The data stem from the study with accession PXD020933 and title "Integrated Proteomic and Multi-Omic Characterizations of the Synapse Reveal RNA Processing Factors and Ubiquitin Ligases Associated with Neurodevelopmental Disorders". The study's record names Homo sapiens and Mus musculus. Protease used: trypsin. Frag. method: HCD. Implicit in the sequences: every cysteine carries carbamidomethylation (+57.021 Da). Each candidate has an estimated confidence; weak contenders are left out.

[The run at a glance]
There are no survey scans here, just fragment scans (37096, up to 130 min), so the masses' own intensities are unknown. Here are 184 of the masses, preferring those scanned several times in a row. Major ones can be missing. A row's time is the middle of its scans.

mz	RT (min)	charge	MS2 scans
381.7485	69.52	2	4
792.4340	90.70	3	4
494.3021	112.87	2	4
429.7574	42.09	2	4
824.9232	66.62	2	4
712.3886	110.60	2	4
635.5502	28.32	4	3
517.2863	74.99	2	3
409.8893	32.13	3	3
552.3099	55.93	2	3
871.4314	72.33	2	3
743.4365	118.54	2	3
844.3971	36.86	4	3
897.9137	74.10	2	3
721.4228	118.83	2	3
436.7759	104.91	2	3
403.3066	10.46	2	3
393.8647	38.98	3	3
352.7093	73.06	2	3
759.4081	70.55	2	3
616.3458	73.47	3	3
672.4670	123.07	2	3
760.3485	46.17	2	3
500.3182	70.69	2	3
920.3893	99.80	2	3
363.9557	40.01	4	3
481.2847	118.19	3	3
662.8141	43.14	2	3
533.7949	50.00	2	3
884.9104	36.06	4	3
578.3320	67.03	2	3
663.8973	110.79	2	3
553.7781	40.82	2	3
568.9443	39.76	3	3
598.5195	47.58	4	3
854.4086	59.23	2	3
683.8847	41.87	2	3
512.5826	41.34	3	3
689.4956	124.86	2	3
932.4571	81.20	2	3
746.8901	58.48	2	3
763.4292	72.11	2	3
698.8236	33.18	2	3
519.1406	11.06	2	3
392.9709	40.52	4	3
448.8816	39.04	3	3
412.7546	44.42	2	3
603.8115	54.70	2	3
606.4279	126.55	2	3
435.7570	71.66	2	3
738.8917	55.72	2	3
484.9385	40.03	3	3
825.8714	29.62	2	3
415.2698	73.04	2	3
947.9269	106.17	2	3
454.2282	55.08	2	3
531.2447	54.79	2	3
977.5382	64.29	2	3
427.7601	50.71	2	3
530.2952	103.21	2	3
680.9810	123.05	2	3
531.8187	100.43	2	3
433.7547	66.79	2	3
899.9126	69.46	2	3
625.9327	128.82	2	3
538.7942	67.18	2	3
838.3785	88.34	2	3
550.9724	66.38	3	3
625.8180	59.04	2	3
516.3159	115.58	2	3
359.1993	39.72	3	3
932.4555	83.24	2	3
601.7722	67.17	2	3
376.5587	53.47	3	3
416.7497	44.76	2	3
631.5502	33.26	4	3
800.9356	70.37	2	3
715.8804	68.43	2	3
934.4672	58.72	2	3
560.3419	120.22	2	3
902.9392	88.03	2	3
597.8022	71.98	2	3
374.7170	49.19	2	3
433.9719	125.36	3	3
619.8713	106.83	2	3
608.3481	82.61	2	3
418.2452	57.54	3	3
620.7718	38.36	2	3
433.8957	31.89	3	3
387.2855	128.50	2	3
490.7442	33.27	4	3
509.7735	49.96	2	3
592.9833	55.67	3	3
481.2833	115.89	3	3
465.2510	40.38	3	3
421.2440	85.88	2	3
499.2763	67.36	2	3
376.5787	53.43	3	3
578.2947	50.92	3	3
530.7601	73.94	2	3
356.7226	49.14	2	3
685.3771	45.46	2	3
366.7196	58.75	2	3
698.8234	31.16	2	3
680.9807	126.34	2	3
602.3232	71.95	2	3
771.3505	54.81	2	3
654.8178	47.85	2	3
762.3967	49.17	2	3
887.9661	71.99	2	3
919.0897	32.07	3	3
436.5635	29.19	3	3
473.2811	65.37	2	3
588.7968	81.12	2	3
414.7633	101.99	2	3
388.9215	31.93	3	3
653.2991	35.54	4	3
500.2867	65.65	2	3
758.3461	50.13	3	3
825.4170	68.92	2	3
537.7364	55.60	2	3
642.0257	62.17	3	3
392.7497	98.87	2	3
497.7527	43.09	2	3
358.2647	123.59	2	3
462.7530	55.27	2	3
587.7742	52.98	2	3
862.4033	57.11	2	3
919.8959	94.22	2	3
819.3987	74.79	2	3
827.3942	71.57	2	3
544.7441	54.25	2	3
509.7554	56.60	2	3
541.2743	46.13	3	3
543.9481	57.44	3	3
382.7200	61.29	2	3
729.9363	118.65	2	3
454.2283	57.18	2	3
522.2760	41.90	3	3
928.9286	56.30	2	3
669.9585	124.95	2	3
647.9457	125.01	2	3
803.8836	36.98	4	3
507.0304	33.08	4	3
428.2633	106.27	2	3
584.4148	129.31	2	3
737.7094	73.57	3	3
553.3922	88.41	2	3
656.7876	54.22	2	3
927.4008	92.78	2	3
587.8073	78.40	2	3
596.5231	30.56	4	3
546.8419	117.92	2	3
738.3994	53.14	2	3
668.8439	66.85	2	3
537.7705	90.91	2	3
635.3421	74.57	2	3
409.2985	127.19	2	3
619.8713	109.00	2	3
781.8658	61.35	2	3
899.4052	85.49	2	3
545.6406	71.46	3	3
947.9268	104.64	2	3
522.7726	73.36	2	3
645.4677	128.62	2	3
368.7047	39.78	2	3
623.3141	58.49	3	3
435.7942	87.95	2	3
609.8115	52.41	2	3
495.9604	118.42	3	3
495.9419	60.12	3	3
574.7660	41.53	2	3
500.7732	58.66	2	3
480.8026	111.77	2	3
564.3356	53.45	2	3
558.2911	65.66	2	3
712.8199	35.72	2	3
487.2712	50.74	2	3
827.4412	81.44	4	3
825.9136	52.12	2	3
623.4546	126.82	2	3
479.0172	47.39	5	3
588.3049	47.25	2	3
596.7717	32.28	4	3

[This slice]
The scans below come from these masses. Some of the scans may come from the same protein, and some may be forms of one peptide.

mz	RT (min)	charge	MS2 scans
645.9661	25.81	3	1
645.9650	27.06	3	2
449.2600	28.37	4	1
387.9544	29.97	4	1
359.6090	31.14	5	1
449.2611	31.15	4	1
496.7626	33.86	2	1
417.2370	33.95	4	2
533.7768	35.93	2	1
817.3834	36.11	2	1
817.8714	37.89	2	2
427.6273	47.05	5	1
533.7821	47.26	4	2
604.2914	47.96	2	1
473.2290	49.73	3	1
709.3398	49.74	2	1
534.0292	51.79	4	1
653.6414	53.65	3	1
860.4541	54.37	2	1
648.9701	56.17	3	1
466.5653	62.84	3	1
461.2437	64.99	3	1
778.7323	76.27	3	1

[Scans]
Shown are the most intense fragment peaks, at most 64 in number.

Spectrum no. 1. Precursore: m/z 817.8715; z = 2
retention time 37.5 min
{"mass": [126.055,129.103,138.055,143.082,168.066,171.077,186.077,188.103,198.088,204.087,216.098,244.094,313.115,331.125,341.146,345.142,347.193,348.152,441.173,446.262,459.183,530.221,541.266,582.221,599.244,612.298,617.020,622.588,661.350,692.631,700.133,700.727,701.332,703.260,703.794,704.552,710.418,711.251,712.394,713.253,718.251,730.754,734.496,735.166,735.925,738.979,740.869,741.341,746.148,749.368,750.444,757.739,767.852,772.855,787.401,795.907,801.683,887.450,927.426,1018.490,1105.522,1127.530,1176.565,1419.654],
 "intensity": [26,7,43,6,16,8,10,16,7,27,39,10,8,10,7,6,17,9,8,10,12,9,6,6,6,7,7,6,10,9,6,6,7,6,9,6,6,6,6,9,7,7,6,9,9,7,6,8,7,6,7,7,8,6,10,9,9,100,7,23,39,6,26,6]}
Assigned peaks:
y3	347.193
y4	446.262
y6	661.350
y8	887.450
y9	1018.490
y10	1105.522
y11	1176.565
y13	1419.654
b2	216.098
b3	331.125
b4	459.183
b5	530.221
y1-H2O	129.103
b2-H2O	198.088
b3-H2O	313.115
b4-H2O	441.173
b6-H2O	599.244
a2	188.103
internal-DQ	244.094
internal-PEN	341.146
internal-TDQ	345.142
internal-PENTV	541.266
internal-PENTVA	612.298
Match: NTDQASMPENTVAQ[Deamidated]K
ID confidence: 98%
Other candidates: none found

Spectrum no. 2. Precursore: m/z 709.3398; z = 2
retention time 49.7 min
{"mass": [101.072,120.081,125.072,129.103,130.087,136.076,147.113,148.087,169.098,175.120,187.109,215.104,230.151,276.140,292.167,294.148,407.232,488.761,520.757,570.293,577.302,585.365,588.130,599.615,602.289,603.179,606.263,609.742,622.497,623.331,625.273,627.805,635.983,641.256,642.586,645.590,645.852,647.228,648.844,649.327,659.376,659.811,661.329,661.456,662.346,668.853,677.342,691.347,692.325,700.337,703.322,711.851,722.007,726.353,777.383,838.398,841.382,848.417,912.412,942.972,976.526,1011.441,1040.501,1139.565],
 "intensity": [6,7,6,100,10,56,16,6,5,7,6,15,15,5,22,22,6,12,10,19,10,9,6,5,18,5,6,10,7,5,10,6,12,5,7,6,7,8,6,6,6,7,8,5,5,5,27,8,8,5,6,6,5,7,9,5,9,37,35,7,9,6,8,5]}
Assigned peaks:
y1	147.113
y2	294.148
y3	407.232
y5	726.353
y6	841.382
y7	912.412
y8	1040.501
y8^2	520.757
y9^2	602.289
y10^2	659.811
b2	215.104
b5	577.302
b6	692.325
b8	1011.441
y1-H2O	129.103
y1-NH3	130.087
y2-CH4SO	230.151
y2-H2O	276.140
y6-CH4SO	777.383
y7-CH4SO	848.417
y8-CH4SO^2	488.761
y9-CH4SO^2	570.293
y10-CH4SO^2	627.805
a2	187.109
precursor-CH4SO^2	677.342
precursor-H2O^2	700.337
immonium Y	136.076
Match: VDYKADEW[Trp->Kynurenin]LM[Oxidation]K
ID confidence: 90%
Other candidates: none found

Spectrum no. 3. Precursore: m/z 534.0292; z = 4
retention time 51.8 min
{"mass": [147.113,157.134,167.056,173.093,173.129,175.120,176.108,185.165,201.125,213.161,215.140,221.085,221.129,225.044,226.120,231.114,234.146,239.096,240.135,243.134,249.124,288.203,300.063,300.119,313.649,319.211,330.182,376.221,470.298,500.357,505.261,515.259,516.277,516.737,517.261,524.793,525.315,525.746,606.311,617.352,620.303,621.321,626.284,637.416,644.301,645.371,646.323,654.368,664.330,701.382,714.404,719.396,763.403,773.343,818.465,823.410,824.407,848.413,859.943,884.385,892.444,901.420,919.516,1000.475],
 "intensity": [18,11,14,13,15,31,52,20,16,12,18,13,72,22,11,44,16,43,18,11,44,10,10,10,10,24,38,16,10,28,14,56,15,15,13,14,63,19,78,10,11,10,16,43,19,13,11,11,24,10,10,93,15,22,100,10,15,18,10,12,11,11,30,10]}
Assigned peaks:
y1	147.113
y2	234.146
y5	515.259
y6	644.301
y7	773.343
y9	1000.475
y11^2	621.321
b2	173.093
b5	517.261
b6	664.330
b7	763.403
b8	892.444
y5-H2O^2	249.124
y6-H2O	626.284
y6-H2O^2	313.649
y8-NH3	884.385
b6-H2O	646.323
internal-VEKL	470.298
Match: ATDKTFVEKLVQEQ[Deamidated]GSHSK
ID confidence: 99%
Other candidates: none found

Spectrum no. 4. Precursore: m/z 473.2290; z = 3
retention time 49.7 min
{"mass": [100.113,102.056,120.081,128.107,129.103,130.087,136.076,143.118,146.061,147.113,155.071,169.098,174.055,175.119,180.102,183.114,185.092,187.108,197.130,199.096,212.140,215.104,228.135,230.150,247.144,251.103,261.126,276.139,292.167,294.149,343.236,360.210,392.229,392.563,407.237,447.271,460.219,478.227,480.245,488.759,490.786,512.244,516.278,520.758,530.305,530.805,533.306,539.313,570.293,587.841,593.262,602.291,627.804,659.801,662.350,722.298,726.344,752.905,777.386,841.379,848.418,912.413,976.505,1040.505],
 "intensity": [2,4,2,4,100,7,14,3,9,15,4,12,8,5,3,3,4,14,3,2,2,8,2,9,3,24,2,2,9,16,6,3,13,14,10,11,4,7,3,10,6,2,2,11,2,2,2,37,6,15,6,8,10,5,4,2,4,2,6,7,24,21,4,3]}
Same neutral mass as scan 2, at another charge and at about the same time. Recurring here: scan 2's y3, y5, y6, y7, y8, y8^2, y9^2 and y10^2.
Assigned peaks:
y1	147.113
y2	294.149
y3	407.237
y5	726.344
y6	841.379
y7	912.413
y8	1040.505
y8^2	520.758
y9^2	602.291
y10^2	659.801
b2	215.104
y1-H2O	129.103
y1-NH3	130.087
y2-CH4SO	230.150
y2-H2O	276.139
y3-CH4SO	343.236
y4-CH4SO	533.306
y5-CH4SO	662.350
y7-CH4SO	848.418
y8-CH4SO	976.505
y8-CH4SO^2	488.759
y8-NH3^2	512.244
y9-CH4SO^2	570.293
y10-CH4SO^2	627.804
a2	187.108
internal-DYKA	478.227
immonium E	102.056
immonium Y	136.076
Match: VDYKADEW[Trp->Kynurenin]LM[Oxidation]K
ID confidence: 85%
Other candidates: anything else (prob. 15%)

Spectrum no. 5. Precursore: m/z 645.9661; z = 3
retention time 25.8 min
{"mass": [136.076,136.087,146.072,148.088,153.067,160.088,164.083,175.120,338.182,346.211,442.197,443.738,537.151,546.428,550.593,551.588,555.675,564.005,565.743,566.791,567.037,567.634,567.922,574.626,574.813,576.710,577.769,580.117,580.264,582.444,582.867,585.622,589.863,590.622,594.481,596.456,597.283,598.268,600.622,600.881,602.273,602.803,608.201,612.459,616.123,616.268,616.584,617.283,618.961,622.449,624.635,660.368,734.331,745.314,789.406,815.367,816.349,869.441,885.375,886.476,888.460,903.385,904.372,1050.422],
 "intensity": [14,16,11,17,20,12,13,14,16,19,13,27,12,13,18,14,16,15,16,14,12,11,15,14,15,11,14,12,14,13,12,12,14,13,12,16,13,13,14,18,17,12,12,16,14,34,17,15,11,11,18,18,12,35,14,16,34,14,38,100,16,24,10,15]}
Assigned peaks:
y3	346.211
y6	660.368
y7	789.406
y8	886.476
y8^2	443.738
b5	616.268
b6	745.314
b7	816.349
b8	903.385
b9	1050.422
y8-NH3	869.441
b5-H2O	598.268
b8-H2O	885.375
precursor-CH4SO^3	624.635
internal-PENT	442.197
Match: ERNTDQ[Deamidated]ASM[Oxidation]PENTVAQK
ID confidence: 95%
Other candidates: ERN[Deamidated]TDQASM[Oxidation]PENTVAQK (prob. 5%)
These differ only in where the modification sits.

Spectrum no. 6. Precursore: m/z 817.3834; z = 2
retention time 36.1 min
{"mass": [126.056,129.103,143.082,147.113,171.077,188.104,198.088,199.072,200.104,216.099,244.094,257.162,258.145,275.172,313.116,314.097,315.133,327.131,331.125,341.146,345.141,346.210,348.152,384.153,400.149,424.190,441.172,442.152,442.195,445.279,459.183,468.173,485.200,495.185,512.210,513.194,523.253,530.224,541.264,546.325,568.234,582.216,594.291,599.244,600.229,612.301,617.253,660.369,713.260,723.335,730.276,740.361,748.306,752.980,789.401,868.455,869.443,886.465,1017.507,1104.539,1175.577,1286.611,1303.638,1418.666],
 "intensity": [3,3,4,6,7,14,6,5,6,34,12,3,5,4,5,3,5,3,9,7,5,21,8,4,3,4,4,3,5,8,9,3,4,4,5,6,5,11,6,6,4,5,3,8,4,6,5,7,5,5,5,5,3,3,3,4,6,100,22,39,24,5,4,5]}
Against scan 1, this peptide measures about 0.98 Da lighter. Shared peaks include that scan's b2, b3, b4 and b5. Moved by the same mass: scan 1's y3 to 346.210, y4 to 445.279, y6 to 660.369, y8 to 886.465, y9 to 1017.507.
Assigned peaks:
y1	147.113
y2	275.172
y3	346.210
y4	445.279
y5	546.325
y6	660.369
y8	886.465
y9	1017.507
y10	1104.539
y11	1175.577
y12	1303.638
y13	1418.666
b2	216.099
b3	331.125
b4	459.183
b5	530.224
b6	617.253
y1-H2O	129.103
y2-H2O	257.162
y2-NH3	258.145
y8-H2O	868.455
y8-NH3	869.443
y12-NH3	1286.611
b2-H2O	198.088
b2-NH3	199.072
b3-H2O	313.116
b3-NH3	314.097
b4-H2O	441.172
b5-H2O	512.210
b5-NH3	513.194
b6-H2O	599.244
b6-NH3	600.229
a2	188.104
internal-QA	200.104
internal-DQ	244.094
internal-DQA	315.133
internal-TDQ-H2O	327.131
internal-PEN	341.146
internal-TDQ	345.141
internal-PENT	442.195
internal-PENTV	541.264
internal-PENTVA	612.301
Match: NTDQASMPENTVAQK
ID confidence: 99%
Other candidates: none found

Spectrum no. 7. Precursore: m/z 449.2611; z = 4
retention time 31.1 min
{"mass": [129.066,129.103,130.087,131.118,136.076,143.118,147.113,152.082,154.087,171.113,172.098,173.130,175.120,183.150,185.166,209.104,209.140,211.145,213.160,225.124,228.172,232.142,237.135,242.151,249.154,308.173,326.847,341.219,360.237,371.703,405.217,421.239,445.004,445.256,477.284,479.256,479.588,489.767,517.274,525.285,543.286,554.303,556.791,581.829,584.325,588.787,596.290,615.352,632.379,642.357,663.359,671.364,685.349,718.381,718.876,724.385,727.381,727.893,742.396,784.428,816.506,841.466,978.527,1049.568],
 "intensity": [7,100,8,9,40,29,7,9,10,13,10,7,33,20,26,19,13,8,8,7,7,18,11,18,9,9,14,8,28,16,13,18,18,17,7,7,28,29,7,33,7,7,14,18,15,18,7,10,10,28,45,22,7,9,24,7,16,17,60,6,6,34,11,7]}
Assigned peaks:
y1	175.120
y2	232.142
y3	360.237
y4^2	249.154
y5	584.325
y6	671.364
y7	742.396
y7^2	371.703
y8	841.466
y8^2	421.239
y9	978.527
y9^2	489.767
y9^3	326.847
y10	1049.568
y10^2	525.285
y11^2	581.829
y12^2	663.359
y13^2	727.381
b2	228.172
b5	632.379
b7	816.506
b8^2	477.284
y7-H2O	724.385
y13-H2O^2	718.381
y13-NH3^2	718.876
b2-NH3	211.145
b5-NH3	615.352
precursor-NH3^4	445.004
internal-VA-CO	143.118
internal-VA	171.113
internal-VI-CO	185.166
internal-AH	209.104
internal-HV-CO	209.140
internal-VI	213.160
internal-HV	237.135
internal-IQ	242.151
internal-AHV	308.173
internal-VIQ	341.219
internal-IQY	405.217
immonium Y	136.076
precursor-NH3^4 M+1	445.256
Match: KVIQYLAHVASSHKGR
ID confidence: 99%
Other candidates: none found

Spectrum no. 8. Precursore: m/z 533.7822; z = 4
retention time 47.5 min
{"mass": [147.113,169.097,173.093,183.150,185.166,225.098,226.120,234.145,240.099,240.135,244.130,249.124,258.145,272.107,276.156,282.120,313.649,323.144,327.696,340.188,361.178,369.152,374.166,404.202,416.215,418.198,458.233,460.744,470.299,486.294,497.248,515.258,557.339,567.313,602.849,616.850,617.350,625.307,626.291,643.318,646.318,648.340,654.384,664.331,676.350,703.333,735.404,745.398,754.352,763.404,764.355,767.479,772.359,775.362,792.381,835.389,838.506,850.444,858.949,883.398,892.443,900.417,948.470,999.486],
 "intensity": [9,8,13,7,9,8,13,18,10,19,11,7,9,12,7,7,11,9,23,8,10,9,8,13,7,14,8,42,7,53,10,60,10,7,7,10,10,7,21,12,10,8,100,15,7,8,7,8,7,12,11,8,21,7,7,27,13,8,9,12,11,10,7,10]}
Compared with scan 3, this peptide measures about 0.99 Da lighter. Shared peaks include that scan's b2, b6, b7, b8, y1, y2 and y5. Shifted by that mass: scan 3's y6 to 643.318, y7 to 772.359, y9 to 999.486.
Assigned peaks:
y1	147.113
y2	234.145
y4	458.233
y5	515.258
y6	643.318
y7	772.359
y8	900.417
y9	999.486
y15^2	858.949
b2	173.093
b4	416.215
b6	664.331
b7	763.404
b8	892.443
b10^2	567.313
b11^2	616.850
b13^2	745.398
y5-H2O	497.248
y5-H2O^2	249.124
y6-H2O	625.307
y6-NH3	626.291
y6-NH3^2	313.649
y7-H2O	754.352
y8-NH3	883.398
y12-H2O^2	676.350
y15-NH3^2	850.444
b6-H2O	646.318
a7	735.404
internal-GSH	282.120
internal-GSHS	369.152
internal-VEKL	470.299
b11^2 M+1	617.350
Match: ATDKTFVEKLVQEQGSHSK
ID confidence: 99%
Other candidates: none found

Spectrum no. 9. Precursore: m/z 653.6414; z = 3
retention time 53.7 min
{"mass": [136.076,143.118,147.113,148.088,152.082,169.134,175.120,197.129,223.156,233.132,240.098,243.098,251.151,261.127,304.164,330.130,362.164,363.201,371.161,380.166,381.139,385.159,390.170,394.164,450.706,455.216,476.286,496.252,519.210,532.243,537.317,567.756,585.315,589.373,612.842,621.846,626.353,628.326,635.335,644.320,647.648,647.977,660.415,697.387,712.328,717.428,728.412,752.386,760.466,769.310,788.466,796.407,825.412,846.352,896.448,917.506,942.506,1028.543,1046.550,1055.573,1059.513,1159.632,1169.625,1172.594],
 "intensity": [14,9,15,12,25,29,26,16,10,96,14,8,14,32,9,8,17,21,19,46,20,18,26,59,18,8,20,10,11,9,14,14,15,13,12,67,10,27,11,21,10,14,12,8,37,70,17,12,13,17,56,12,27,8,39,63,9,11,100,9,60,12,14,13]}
Assigned peaks:
y1	175.120
y4	496.252
y6	712.328
y7	825.412
y8	896.448
y9	1059.513
y10	1172.594
y13^2	752.386
b6^2	394.164
b7^2	450.706
b8^2	532.243
b9^2	567.756
b6-H2O	769.310
b6-H2O^2	385.159
a1	152.082
immonium Y	136.076
Match: [Acetyl]-HEM[Oxidation]PPHIYAISESAYR
ID confidence: 70%
Other candidates: anything else (prob. 30%)

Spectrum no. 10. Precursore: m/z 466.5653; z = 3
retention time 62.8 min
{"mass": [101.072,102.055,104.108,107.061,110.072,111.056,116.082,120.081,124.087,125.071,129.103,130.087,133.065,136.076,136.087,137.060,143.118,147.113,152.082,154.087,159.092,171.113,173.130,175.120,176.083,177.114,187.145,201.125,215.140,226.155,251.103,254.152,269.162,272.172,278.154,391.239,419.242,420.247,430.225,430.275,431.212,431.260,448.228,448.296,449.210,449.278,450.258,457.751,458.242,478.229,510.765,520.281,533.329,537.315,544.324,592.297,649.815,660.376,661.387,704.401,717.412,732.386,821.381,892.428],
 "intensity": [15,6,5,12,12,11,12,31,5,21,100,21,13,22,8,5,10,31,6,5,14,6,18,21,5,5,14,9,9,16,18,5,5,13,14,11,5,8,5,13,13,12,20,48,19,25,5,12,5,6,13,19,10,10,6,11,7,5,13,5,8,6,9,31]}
Compared with scan 2, this peptide measures about 19.99 Da lighter. The peaks in common include that scan's y1. Shifted by that mass, divided by the ion's charge: scan 2's y7 to 892.428, y8^2 to 510.765, y9^2 to 592.297, y10^2 to 649.815.
Assigned peaks:
y1	147.113
y2	278.154
y3	391.239
y7	892.428
y8^2	510.765
y9^2	592.297
y10^2	649.815
y1-H2O	129.103
y1-NH3	130.087
internal-WLM	431.212
internal-DYKA	478.229
immonium E	102.055
immonium Y	136.076
immonium W	159.092
Match: VDYKADEWLMK
ID confidence: 99%
Other candidates: none found

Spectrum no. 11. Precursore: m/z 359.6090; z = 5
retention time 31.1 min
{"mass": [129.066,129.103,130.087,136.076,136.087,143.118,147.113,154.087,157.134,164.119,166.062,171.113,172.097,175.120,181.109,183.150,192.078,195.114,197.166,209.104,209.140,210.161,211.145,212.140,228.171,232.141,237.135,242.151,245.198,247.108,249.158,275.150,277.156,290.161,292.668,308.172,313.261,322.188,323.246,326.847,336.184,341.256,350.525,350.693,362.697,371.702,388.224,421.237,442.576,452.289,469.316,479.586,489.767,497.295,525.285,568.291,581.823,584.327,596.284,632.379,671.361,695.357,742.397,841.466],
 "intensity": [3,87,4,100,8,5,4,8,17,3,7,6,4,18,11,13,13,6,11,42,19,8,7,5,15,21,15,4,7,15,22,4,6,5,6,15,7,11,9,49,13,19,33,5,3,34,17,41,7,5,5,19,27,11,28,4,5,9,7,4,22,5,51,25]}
Same neutral mass as scan 7, at another charge and at about the same time. Recurring here: scan 7's y7, y7^2, y8, y8^2, y9^2, y9^3, y10^2 and y11^2.
Assigned peaks:
y1	175.120
y2	232.141
y4	497.295
y5	584.327
y5^2	292.668
y6	671.361
y6^2	336.184
y7	742.397
y7^2	371.702
y8	841.466
y8^2	421.237
y9^2	489.767
y9^3	326.847
y10^2	525.285
y10^3	350.525
y11^2	581.823
y11^3	388.224
y12^3	442.576
b2	228.171
b3	341.256
b4	469.316
b5	632.379
y7-H2O^2	362.697
b2-H2O	210.161
b2-NH3	211.145
b3-H2O	323.246
b4-NH3	452.289
a3	313.261
internal-VA-CO	143.118
internal-VA	171.113
internal-AH-CO	181.109
internal-AH	209.104
internal-HV-CO	209.140
internal-HV	237.135
internal-IQ	242.151
internal-YL-CO	249.158
internal-YL	277.156
internal-AHV	308.172
internal-LAH	322.188
immonium Y	136.076
Match: KVIQYLAHVASSHKGR
ID confidence: 99%
Other candidates: none found

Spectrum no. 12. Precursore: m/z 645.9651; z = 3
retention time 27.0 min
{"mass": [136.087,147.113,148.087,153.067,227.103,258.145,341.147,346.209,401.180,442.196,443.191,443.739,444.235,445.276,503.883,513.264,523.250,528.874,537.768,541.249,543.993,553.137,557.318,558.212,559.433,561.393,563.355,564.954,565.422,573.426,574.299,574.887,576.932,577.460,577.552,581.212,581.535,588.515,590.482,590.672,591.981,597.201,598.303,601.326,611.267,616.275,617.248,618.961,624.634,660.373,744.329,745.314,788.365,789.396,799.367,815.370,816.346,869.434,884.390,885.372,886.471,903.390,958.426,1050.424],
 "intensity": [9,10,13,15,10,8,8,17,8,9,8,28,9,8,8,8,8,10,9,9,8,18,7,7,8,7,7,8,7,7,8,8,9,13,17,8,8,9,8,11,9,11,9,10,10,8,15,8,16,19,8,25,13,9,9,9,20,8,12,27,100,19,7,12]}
Same precursor as scan 5. A modification may sit on another residue here, which would move the fragments between the two sites. Shared peaks include scan 5's b7, b8, b9, y3, y6, y7, y8 and y8^2.
Assigned peaks:
y1	147.113
y3	346.209
y4	445.276
y6	660.373
y7	789.396
y8	886.471
y8^2	443.739
b3	401.180
b5	617.248
b6	745.314
b7	816.346
b8	903.390
b9	1050.424
y2-NH3	258.145
y8-NH3	869.434
b8-H2O	885.372
b8-H2O^2	443.191
precursor-CH4SO^3	624.634
internal-PE	227.103
internal-PEN	341.147
internal-PENT	442.196
Match: ERN[Deamidated]TDQASM[Oxidation]PENTVAQK
ID confidence: 80%
Other candidates: ERNTDQ[Deamidated]ASM[Oxidation]PENTVAQK (prob. 15%)
These differ only in where the modification sits.

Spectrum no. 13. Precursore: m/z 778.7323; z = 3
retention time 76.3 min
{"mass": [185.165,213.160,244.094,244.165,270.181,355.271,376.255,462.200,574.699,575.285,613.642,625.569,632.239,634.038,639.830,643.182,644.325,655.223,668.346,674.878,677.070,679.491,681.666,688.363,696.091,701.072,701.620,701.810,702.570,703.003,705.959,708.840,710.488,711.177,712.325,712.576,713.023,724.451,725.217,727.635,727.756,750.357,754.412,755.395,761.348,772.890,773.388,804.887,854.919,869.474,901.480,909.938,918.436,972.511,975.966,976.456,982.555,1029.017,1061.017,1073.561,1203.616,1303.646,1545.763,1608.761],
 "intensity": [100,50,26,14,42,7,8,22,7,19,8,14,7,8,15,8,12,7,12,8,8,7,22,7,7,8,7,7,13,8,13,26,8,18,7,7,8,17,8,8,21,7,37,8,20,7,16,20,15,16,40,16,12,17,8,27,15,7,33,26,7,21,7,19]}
Assigned peaks:
y3	376.255
y7	754.412
y8	901.480
y9	972.511
y10	1073.561
y12	1303.646
y15	1608.761
y15^2	804.887
y17^2	918.436
y18^2	975.966
y20^2	1061.017
b2	213.160
b3	270.181
y15-CH4SO^2	772.890
y17-NH3^2	909.938
y20-CH4SO^2	1029.017
a2	185.165
internal-DQ	244.094
y15-CH4SO^2 M+1	773.388
Match: IVGLDQVTGM[Oxidation]TETAFGSAYKTK via the M+1 peak
ID confidence: 99%
Other candidates: none found

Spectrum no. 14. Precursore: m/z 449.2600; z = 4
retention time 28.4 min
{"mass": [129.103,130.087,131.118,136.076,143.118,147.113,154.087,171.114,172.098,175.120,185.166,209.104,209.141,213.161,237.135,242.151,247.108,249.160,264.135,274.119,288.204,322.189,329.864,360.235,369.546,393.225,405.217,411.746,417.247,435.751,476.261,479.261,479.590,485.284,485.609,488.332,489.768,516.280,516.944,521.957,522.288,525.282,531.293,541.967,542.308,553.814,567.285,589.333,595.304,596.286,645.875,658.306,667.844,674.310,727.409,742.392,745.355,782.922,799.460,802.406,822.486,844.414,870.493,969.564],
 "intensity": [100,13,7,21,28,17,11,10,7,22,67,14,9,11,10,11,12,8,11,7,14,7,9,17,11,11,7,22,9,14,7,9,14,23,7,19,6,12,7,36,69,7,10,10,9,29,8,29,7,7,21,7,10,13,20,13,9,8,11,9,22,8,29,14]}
Assigned peaks:
y1	147.113
y3	360.235
y4	488.332
y7	799.460
y8	870.493
y8^2	435.751
y9	969.564
y9^2	485.284
y10^2	553.814
y10^3	369.546
y11^2	589.333
y11^3	393.225
y12^2	645.875
y13^2	727.409
b2	213.161
y1-H2O	129.103
y1-NH3	130.087
y14-NH3^2	782.922
a2	185.166
internal-LAH	322.189
internal-IQY	405.217
immonium Y	136.076
Match: VIQYLAHVASSHKGRK
ID confidence: 99%
Other candidates: none found

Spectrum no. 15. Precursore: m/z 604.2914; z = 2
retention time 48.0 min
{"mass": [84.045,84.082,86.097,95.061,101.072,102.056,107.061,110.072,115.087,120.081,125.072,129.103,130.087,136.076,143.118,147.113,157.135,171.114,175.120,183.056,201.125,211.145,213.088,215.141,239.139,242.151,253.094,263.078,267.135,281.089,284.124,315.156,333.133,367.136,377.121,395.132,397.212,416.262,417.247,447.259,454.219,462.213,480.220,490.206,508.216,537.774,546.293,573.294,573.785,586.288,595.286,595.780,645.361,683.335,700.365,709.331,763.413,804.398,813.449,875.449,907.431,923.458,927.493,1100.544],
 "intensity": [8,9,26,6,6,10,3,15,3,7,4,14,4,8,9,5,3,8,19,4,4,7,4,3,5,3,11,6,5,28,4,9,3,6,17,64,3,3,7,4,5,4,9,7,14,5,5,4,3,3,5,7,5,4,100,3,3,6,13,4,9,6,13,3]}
Assigned peaks:
y1	175.120
y3	417.247
y4	546.293
y6	700.365
y7	813.449
y8	927.493
b2	281.089
b3	395.132
b4	508.216
y5-NH3	586.288
y6-NH3	683.335
b2-H2O	263.078
b3-H2O	377.121
b4-H2O	490.206
a2	253.094
a3	367.136
a4	480.220
precursor-H2O^2	595.286
precursor-NH3^2	595.780
internal-IP	211.145
internal-PGE	284.124
internal-IPGE	397.212
immonium E-H2O	84.045
immonium L/I	86.097
immonium E	102.056
immonium H	110.072
Match: [Formyl]-DHNIPGELER
ID confidence: 80%
Other candidates: anything else (prob. 20%)

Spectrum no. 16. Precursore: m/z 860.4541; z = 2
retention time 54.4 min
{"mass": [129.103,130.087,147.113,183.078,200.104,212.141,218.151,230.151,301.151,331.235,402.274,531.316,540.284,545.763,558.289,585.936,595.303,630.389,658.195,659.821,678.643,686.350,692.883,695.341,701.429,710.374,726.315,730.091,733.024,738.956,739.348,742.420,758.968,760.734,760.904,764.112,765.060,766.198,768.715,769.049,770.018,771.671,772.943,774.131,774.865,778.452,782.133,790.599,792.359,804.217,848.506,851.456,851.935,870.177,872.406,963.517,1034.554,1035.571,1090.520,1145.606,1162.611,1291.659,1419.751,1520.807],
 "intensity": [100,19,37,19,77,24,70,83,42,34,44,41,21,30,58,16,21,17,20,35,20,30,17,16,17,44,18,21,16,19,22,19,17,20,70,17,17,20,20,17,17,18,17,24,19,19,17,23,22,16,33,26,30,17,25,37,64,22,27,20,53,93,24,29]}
Assigned peaks:
y1	147.113
y2	218.151
y3	331.235
y4	402.274
y5	531.316
y6	630.389
y7	701.429
y9	963.517
y10	1034.554
y11	1162.611
y12	1291.659
y13	1419.751
y13^2	710.374
y14	1520.807
y14^2	760.904
b2	200.104
b3	301.151
b5	558.289
b6	686.350
b8	872.406
b10	1090.520
b10^2	545.763
b11^2	595.303
b12^2	659.821
b13^2	695.341
y1-H2O	129.103
y1-NH3	130.087
b2-NH3	183.078
b5-H2O	540.284
precursor-H2O^2	851.456
precursor-NH3^2	851.935
internal-TK-H2O	212.141
internal-TK	230.151
Match: AQTKEQADFAVEALAK
ID confidence: 99%
Other candidates: none found

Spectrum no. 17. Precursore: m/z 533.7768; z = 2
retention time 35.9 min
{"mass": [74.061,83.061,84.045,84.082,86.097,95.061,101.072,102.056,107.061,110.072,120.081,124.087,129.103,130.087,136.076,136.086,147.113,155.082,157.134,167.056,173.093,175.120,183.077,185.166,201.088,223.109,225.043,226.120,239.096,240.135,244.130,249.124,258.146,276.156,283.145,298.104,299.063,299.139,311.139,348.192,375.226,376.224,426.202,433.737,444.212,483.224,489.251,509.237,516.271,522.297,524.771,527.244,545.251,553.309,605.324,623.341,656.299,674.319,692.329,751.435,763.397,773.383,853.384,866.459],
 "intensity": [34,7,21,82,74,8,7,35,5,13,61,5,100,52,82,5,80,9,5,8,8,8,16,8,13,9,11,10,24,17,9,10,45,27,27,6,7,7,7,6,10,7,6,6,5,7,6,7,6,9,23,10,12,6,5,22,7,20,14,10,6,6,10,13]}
Assigned peaks:
y1	147.113
y2	276.156
y3	375.226
y4	522.297
y5	623.341
y6	751.435
y6^2	376.224
y7	866.459
y7^2	433.737
b2	201.088
b4	444.212
b5	545.251
b6	692.329
y1-H2O	129.103
y1-NH3	130.087
y2-H2O	258.146
y5-H2O	605.324
b2-H2O	183.077
b3-H2O	298.104
b4-H2O	426.202
b5-H2O	527.244
b6-H2O	674.319
b7-H2O	773.383
a2	173.093
precursor-H2O^2	524.771
internal-DK	244.130
internal-TF	249.124
internal-TFV	348.192
immonium T	74.061
immonium E-H2O	84.045
immonium K-NH3	84.082
immonium E	102.056
immonium F	120.081
Match: [Formyl]-ATDKTFVEK
ID confidence: 90%
Other candidates: none found

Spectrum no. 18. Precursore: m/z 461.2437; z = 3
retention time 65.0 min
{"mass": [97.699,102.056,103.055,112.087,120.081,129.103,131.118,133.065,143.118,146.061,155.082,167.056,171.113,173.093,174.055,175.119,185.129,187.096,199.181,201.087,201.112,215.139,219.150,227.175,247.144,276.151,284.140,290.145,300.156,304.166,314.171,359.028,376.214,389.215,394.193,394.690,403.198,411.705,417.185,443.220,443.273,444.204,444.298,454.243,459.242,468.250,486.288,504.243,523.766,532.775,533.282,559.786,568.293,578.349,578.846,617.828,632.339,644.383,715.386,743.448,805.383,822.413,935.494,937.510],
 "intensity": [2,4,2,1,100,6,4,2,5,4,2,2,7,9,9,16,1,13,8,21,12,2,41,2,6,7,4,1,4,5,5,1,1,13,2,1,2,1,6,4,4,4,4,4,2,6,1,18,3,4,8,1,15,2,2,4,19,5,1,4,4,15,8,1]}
Assigned peaks:
y1	175.119
y2	290.145
y3	389.215
y4	504.243
y5	632.339
y6	822.413
y6^2	411.705
y7	935.494
y7^2	468.250
y8^2	532.775
y9^2	568.293
y10^2	617.828
b2	247.144
y6-NH3	805.383
y6-NH3^2	403.198
y7-H2O^2	459.242
y8-H2O^2	523.766
y9-NH3^2	559.786
a2	219.150
internal-VA-CO	143.118
internal-VA	171.113
internal-AE-CO	173.093
internal-AE	201.087
internal-VAE	300.156
internal-LW[Trp->Kynurenin]	304.166
internal-AEL	314.171
immonium E	102.056
immonium R-NH3	112.087
immonium F	120.081
Match: FVAELW[Trp->Kynurenin]KDVDR
ID confidence: 90%
Other candidates: none found

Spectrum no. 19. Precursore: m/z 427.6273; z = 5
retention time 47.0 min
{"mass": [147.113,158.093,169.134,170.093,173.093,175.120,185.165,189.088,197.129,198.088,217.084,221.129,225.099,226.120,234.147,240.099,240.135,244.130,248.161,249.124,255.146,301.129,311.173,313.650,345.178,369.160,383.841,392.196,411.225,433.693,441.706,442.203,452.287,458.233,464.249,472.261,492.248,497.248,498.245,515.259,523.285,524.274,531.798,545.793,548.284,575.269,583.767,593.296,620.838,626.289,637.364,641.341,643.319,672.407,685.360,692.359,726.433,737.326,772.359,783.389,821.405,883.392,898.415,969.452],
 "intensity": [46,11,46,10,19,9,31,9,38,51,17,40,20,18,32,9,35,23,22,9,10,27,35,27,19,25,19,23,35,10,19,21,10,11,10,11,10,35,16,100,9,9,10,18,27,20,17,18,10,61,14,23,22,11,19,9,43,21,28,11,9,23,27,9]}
Assigned peaks:
y1	147.113
y2	234.147
y4	458.233
y5	515.259
y6	643.319
y7	772.359
y11^2	620.838
y12^2	685.360
b2	173.093
y5-H2O	497.248
y5-H2O^2	249.124
y6-NH3	626.289
y6-NH3^2	313.650
y8-NH3	883.392
y8-H2O^2	441.706
y8-NH3^2	442.203
y10-NH3^2	548.284
internal-TDK	345.178
internal-DKTF	492.248
Match: ATDKTFVEKLVQEQGSHSK via the M+2 peak
ID confidence: 99%
Other candidates: none found

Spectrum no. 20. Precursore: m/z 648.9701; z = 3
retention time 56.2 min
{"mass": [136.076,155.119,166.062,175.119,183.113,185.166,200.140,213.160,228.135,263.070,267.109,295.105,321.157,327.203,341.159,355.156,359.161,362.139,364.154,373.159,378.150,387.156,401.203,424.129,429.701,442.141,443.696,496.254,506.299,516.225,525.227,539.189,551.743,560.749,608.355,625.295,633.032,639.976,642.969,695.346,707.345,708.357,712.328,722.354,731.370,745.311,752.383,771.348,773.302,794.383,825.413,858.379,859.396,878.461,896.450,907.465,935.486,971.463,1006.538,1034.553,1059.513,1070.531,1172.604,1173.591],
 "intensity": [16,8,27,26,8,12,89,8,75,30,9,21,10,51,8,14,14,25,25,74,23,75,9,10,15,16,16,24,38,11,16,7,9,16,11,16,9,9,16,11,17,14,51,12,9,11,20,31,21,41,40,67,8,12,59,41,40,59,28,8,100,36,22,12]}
Assigned peaks:
y1	175.119
y4	496.254
y5	625.295
y6	712.328
y7	825.413
y8	896.450
y9	1059.513
y10	1172.604
y13^2	752.383
b1	166.062
b2	295.105
b3	442.141
b4	539.189
b6	773.302
b6^2	387.156
b7^2	443.696
b8^2	525.227
b9^2	560.749
y2-NH3	321.157
y12-NH3^2	695.346
b3-H2O	424.129
b6-H2O^2	378.150
b8-H2O^2	516.225
b9-H2O^2	551.743
a2	267.109
a6	745.311
precursor-H2O^3	642.969
internal-AISE	401.203
immonium Y	136.076
Match: [Formyl]-HEM[Oxidation]PPHIYAISESAYR
ID confidence: 80%
Other candidates: anything else (prob. 20%)

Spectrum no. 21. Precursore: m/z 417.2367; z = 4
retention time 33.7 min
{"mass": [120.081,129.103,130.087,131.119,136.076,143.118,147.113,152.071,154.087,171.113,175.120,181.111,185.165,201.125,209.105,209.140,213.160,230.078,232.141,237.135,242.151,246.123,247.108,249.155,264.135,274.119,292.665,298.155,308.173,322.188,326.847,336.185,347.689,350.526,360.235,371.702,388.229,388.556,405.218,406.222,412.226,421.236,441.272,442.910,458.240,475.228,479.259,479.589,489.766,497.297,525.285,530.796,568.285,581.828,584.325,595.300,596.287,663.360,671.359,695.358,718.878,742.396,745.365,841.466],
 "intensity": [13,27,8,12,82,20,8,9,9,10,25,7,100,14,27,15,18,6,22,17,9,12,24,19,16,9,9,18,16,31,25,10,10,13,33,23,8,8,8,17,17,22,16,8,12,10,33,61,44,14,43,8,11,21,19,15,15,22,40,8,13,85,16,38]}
Relative to scan 11, the neutral mass is about 128.09 Da lighter. Recurring here: scan 11's y7^2, y8, y8^2, y9^2, y9^3, y10^2, y10^3 and y11^2. Moved by the same mass: scan 11's b3 to 213.160 (b2 here).
Assigned peaks:
y1	175.120
y2	232.141
y3	360.235
y4	497.297
y5	584.325
y5^2	292.665
y6	671.359
y6^2	336.185
y7	742.396
y7^2	371.702
y8	841.466
y8^2	421.236
y9^2	489.766
y9^3	326.847
y10^2	525.285
y10^3	350.526
y11^2	581.828
y12^2	663.360
b2	213.160
y13-NH3^2	718.878
a2	185.165
internal-VA-CO	143.118
internal-VA	171.113
internal-AH-CO	181.111
internal-AH	209.105
internal-HV-CO	209.140
internal-HV	237.135
internal-IQ	242.151
internal-AHV	308.173
internal-LAH	322.188
immonium Y	136.076
Match: VIQYLAHVASSHKGR
ID confidence: 99%
Other candidates: none found

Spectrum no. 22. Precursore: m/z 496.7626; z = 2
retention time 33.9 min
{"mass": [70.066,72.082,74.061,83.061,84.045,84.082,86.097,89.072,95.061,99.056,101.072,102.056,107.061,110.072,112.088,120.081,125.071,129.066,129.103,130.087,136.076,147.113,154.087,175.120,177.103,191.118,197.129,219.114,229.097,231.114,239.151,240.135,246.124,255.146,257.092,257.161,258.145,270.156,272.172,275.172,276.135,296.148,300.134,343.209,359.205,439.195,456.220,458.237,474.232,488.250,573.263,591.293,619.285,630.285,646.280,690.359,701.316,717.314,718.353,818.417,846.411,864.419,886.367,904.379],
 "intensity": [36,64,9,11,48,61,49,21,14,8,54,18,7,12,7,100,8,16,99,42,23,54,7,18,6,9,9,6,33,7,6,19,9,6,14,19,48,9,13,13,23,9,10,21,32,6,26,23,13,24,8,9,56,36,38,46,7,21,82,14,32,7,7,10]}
Assigned peaks:
y1	147.113
y2	275.172
b4	456.220
b5	619.285
b6	718.353
b7	846.411
y1-H2O	129.103
y1-NH3	130.087
y2-H2O	257.161
y2-NH3	258.145
b4-NH3	439.195
a5	591.293
a6	690.359
a7	818.417
precursor-NH3^2	488.250
immonium V	72.082
immonium Q-NH3	84.045
immonium K-NH3	84.082
immonium Q	101.072
immonium R-NH3	112.088
immonium Y	136.076
Match: [Formyl]-VGRDYVQK
ID confidence: 80%
Other candidates: anything else (prob. 20%)

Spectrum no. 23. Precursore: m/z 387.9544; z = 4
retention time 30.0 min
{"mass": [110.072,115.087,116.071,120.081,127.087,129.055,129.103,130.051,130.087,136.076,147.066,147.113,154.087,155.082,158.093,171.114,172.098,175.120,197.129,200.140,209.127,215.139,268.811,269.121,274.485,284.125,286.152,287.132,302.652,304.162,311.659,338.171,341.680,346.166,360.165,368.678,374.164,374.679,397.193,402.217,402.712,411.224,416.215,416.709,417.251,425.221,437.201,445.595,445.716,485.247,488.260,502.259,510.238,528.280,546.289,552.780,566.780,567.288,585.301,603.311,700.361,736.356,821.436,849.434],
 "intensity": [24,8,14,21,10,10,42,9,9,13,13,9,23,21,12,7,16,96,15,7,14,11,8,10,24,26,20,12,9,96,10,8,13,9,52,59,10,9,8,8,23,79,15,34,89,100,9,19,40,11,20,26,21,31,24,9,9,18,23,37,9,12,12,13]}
Assigned peaks:
y1	175.120
y2	304.162
y3	417.251
y3^2	209.127
y4	546.289
y5	603.311
y6	700.361
b4	485.247
b5^2	311.659
b6	736.356
b6^2	368.678
b7	849.434
b7^2	425.221
b9^2	502.259
b10^2	566.780
y1-NH3	158.093
y2-H2O	286.152
y4-H2O	528.280
y5-H2O	585.301
y6-H2O^2	341.680
b5-H2O^2	302.652
b6-NH3^2	360.165
b7-H2O^2	416.215
b7-NH3^2	416.709
a7	821.436
internal-PG-CO	127.087
internal-PG	155.082
internal-PGE	284.125
immonium H	110.072
Match: [Formyl]-GRKDHNIPGELER
ID confidence: 80%
Other candidates: GRK[Formyl]DHNIPGELER (prob. 5%); anything else (prob. 15%)
These differ only in where the modification sits.

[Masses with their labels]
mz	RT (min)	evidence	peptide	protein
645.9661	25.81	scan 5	ERNTDQ[Deamidated]ASM[Oxidation]PENTVAQK (site uncertain)	Myh10
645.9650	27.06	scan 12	ERN[Deamidated]TDQASM[Oxidation]PENTVAQK (site uncertain)	Myh10
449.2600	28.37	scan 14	VIQYLAHVASSHKGRK	Myh10
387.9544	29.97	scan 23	[Formyl]-GRKDHNIPGELER (site uncertain)	Myh10
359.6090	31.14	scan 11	KVIQYLAHVASSHKGR	Myh10
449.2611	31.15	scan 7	KVIQYLAHVASSHKGR	Myh10
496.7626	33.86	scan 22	[Formyl]-VGRDYVQK (uncertain)	Myh10 (or a close relative), if the peptide is right
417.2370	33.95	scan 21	VIQYLAHVASSHKGR	Myh10
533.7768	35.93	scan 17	[Formyl]-ATDKTFVEK	Myh10
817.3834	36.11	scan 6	NTDQASMPENTVAQK	Myh10
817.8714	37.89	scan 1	NTDQASMPENTVAQ[Deamidated]K	Myh10
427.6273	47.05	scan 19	ATDKTFVEKLVQEQGSHSK via the M+2 peak	Myh10
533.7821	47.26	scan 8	ATDKTFVEKLVQEQGSHSK	Myh10
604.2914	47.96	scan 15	[Formyl]-DHNIPGELER (uncertain)	Myh10, if the peptide is right
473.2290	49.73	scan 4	VDYKADEW[Trp->Kynurenin]LM[Oxidation]K	Myh10 (or a close relative)
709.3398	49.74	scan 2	VDYKADEW[Trp->Kynurenin]LM[Oxidation]K	Myh10 (or a close relative)
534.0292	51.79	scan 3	ATDKTFVEKLVQEQ[Deamidated]GSHSK	Myh10
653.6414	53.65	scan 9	[Acetyl]-HEM[Oxidation]PPHIYAISESAYR (uncertain)	Myh10, if the peptide is right
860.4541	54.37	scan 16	AQTKEQADFAVEALAK	Myh10 (or a close relative)
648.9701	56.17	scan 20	[Formyl]-HEM[Oxidation]PPHIYAISESAYR (uncertain)	Myh10, if the peptide is right
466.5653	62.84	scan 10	VDYKADEWLMK	Myh10 (or a close relative)
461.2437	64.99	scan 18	FVAELW[Trp->Kynurenin]KDVDR	Myh10
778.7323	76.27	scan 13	IVGLDQVTGM[Oxidation]TETAFGSAYKTK via the M+1 peak	Myh10

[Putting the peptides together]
- Scans 1, 2, 3, 4, 5, 6, 7, 8, 10, 11, 12, 13, 14, 16, 17, 18, 19, 21 and 23: 12 peptides of Myosin-10 (Myh10, Q61879). These scans cover residues 190-216, 364-380, 411-426, 544-562, 584-594 and 614-646 of its 1976 residues. 2 of the peptides could also come from a close relative. Scans 9, 15, 20 and 22 may belong here too.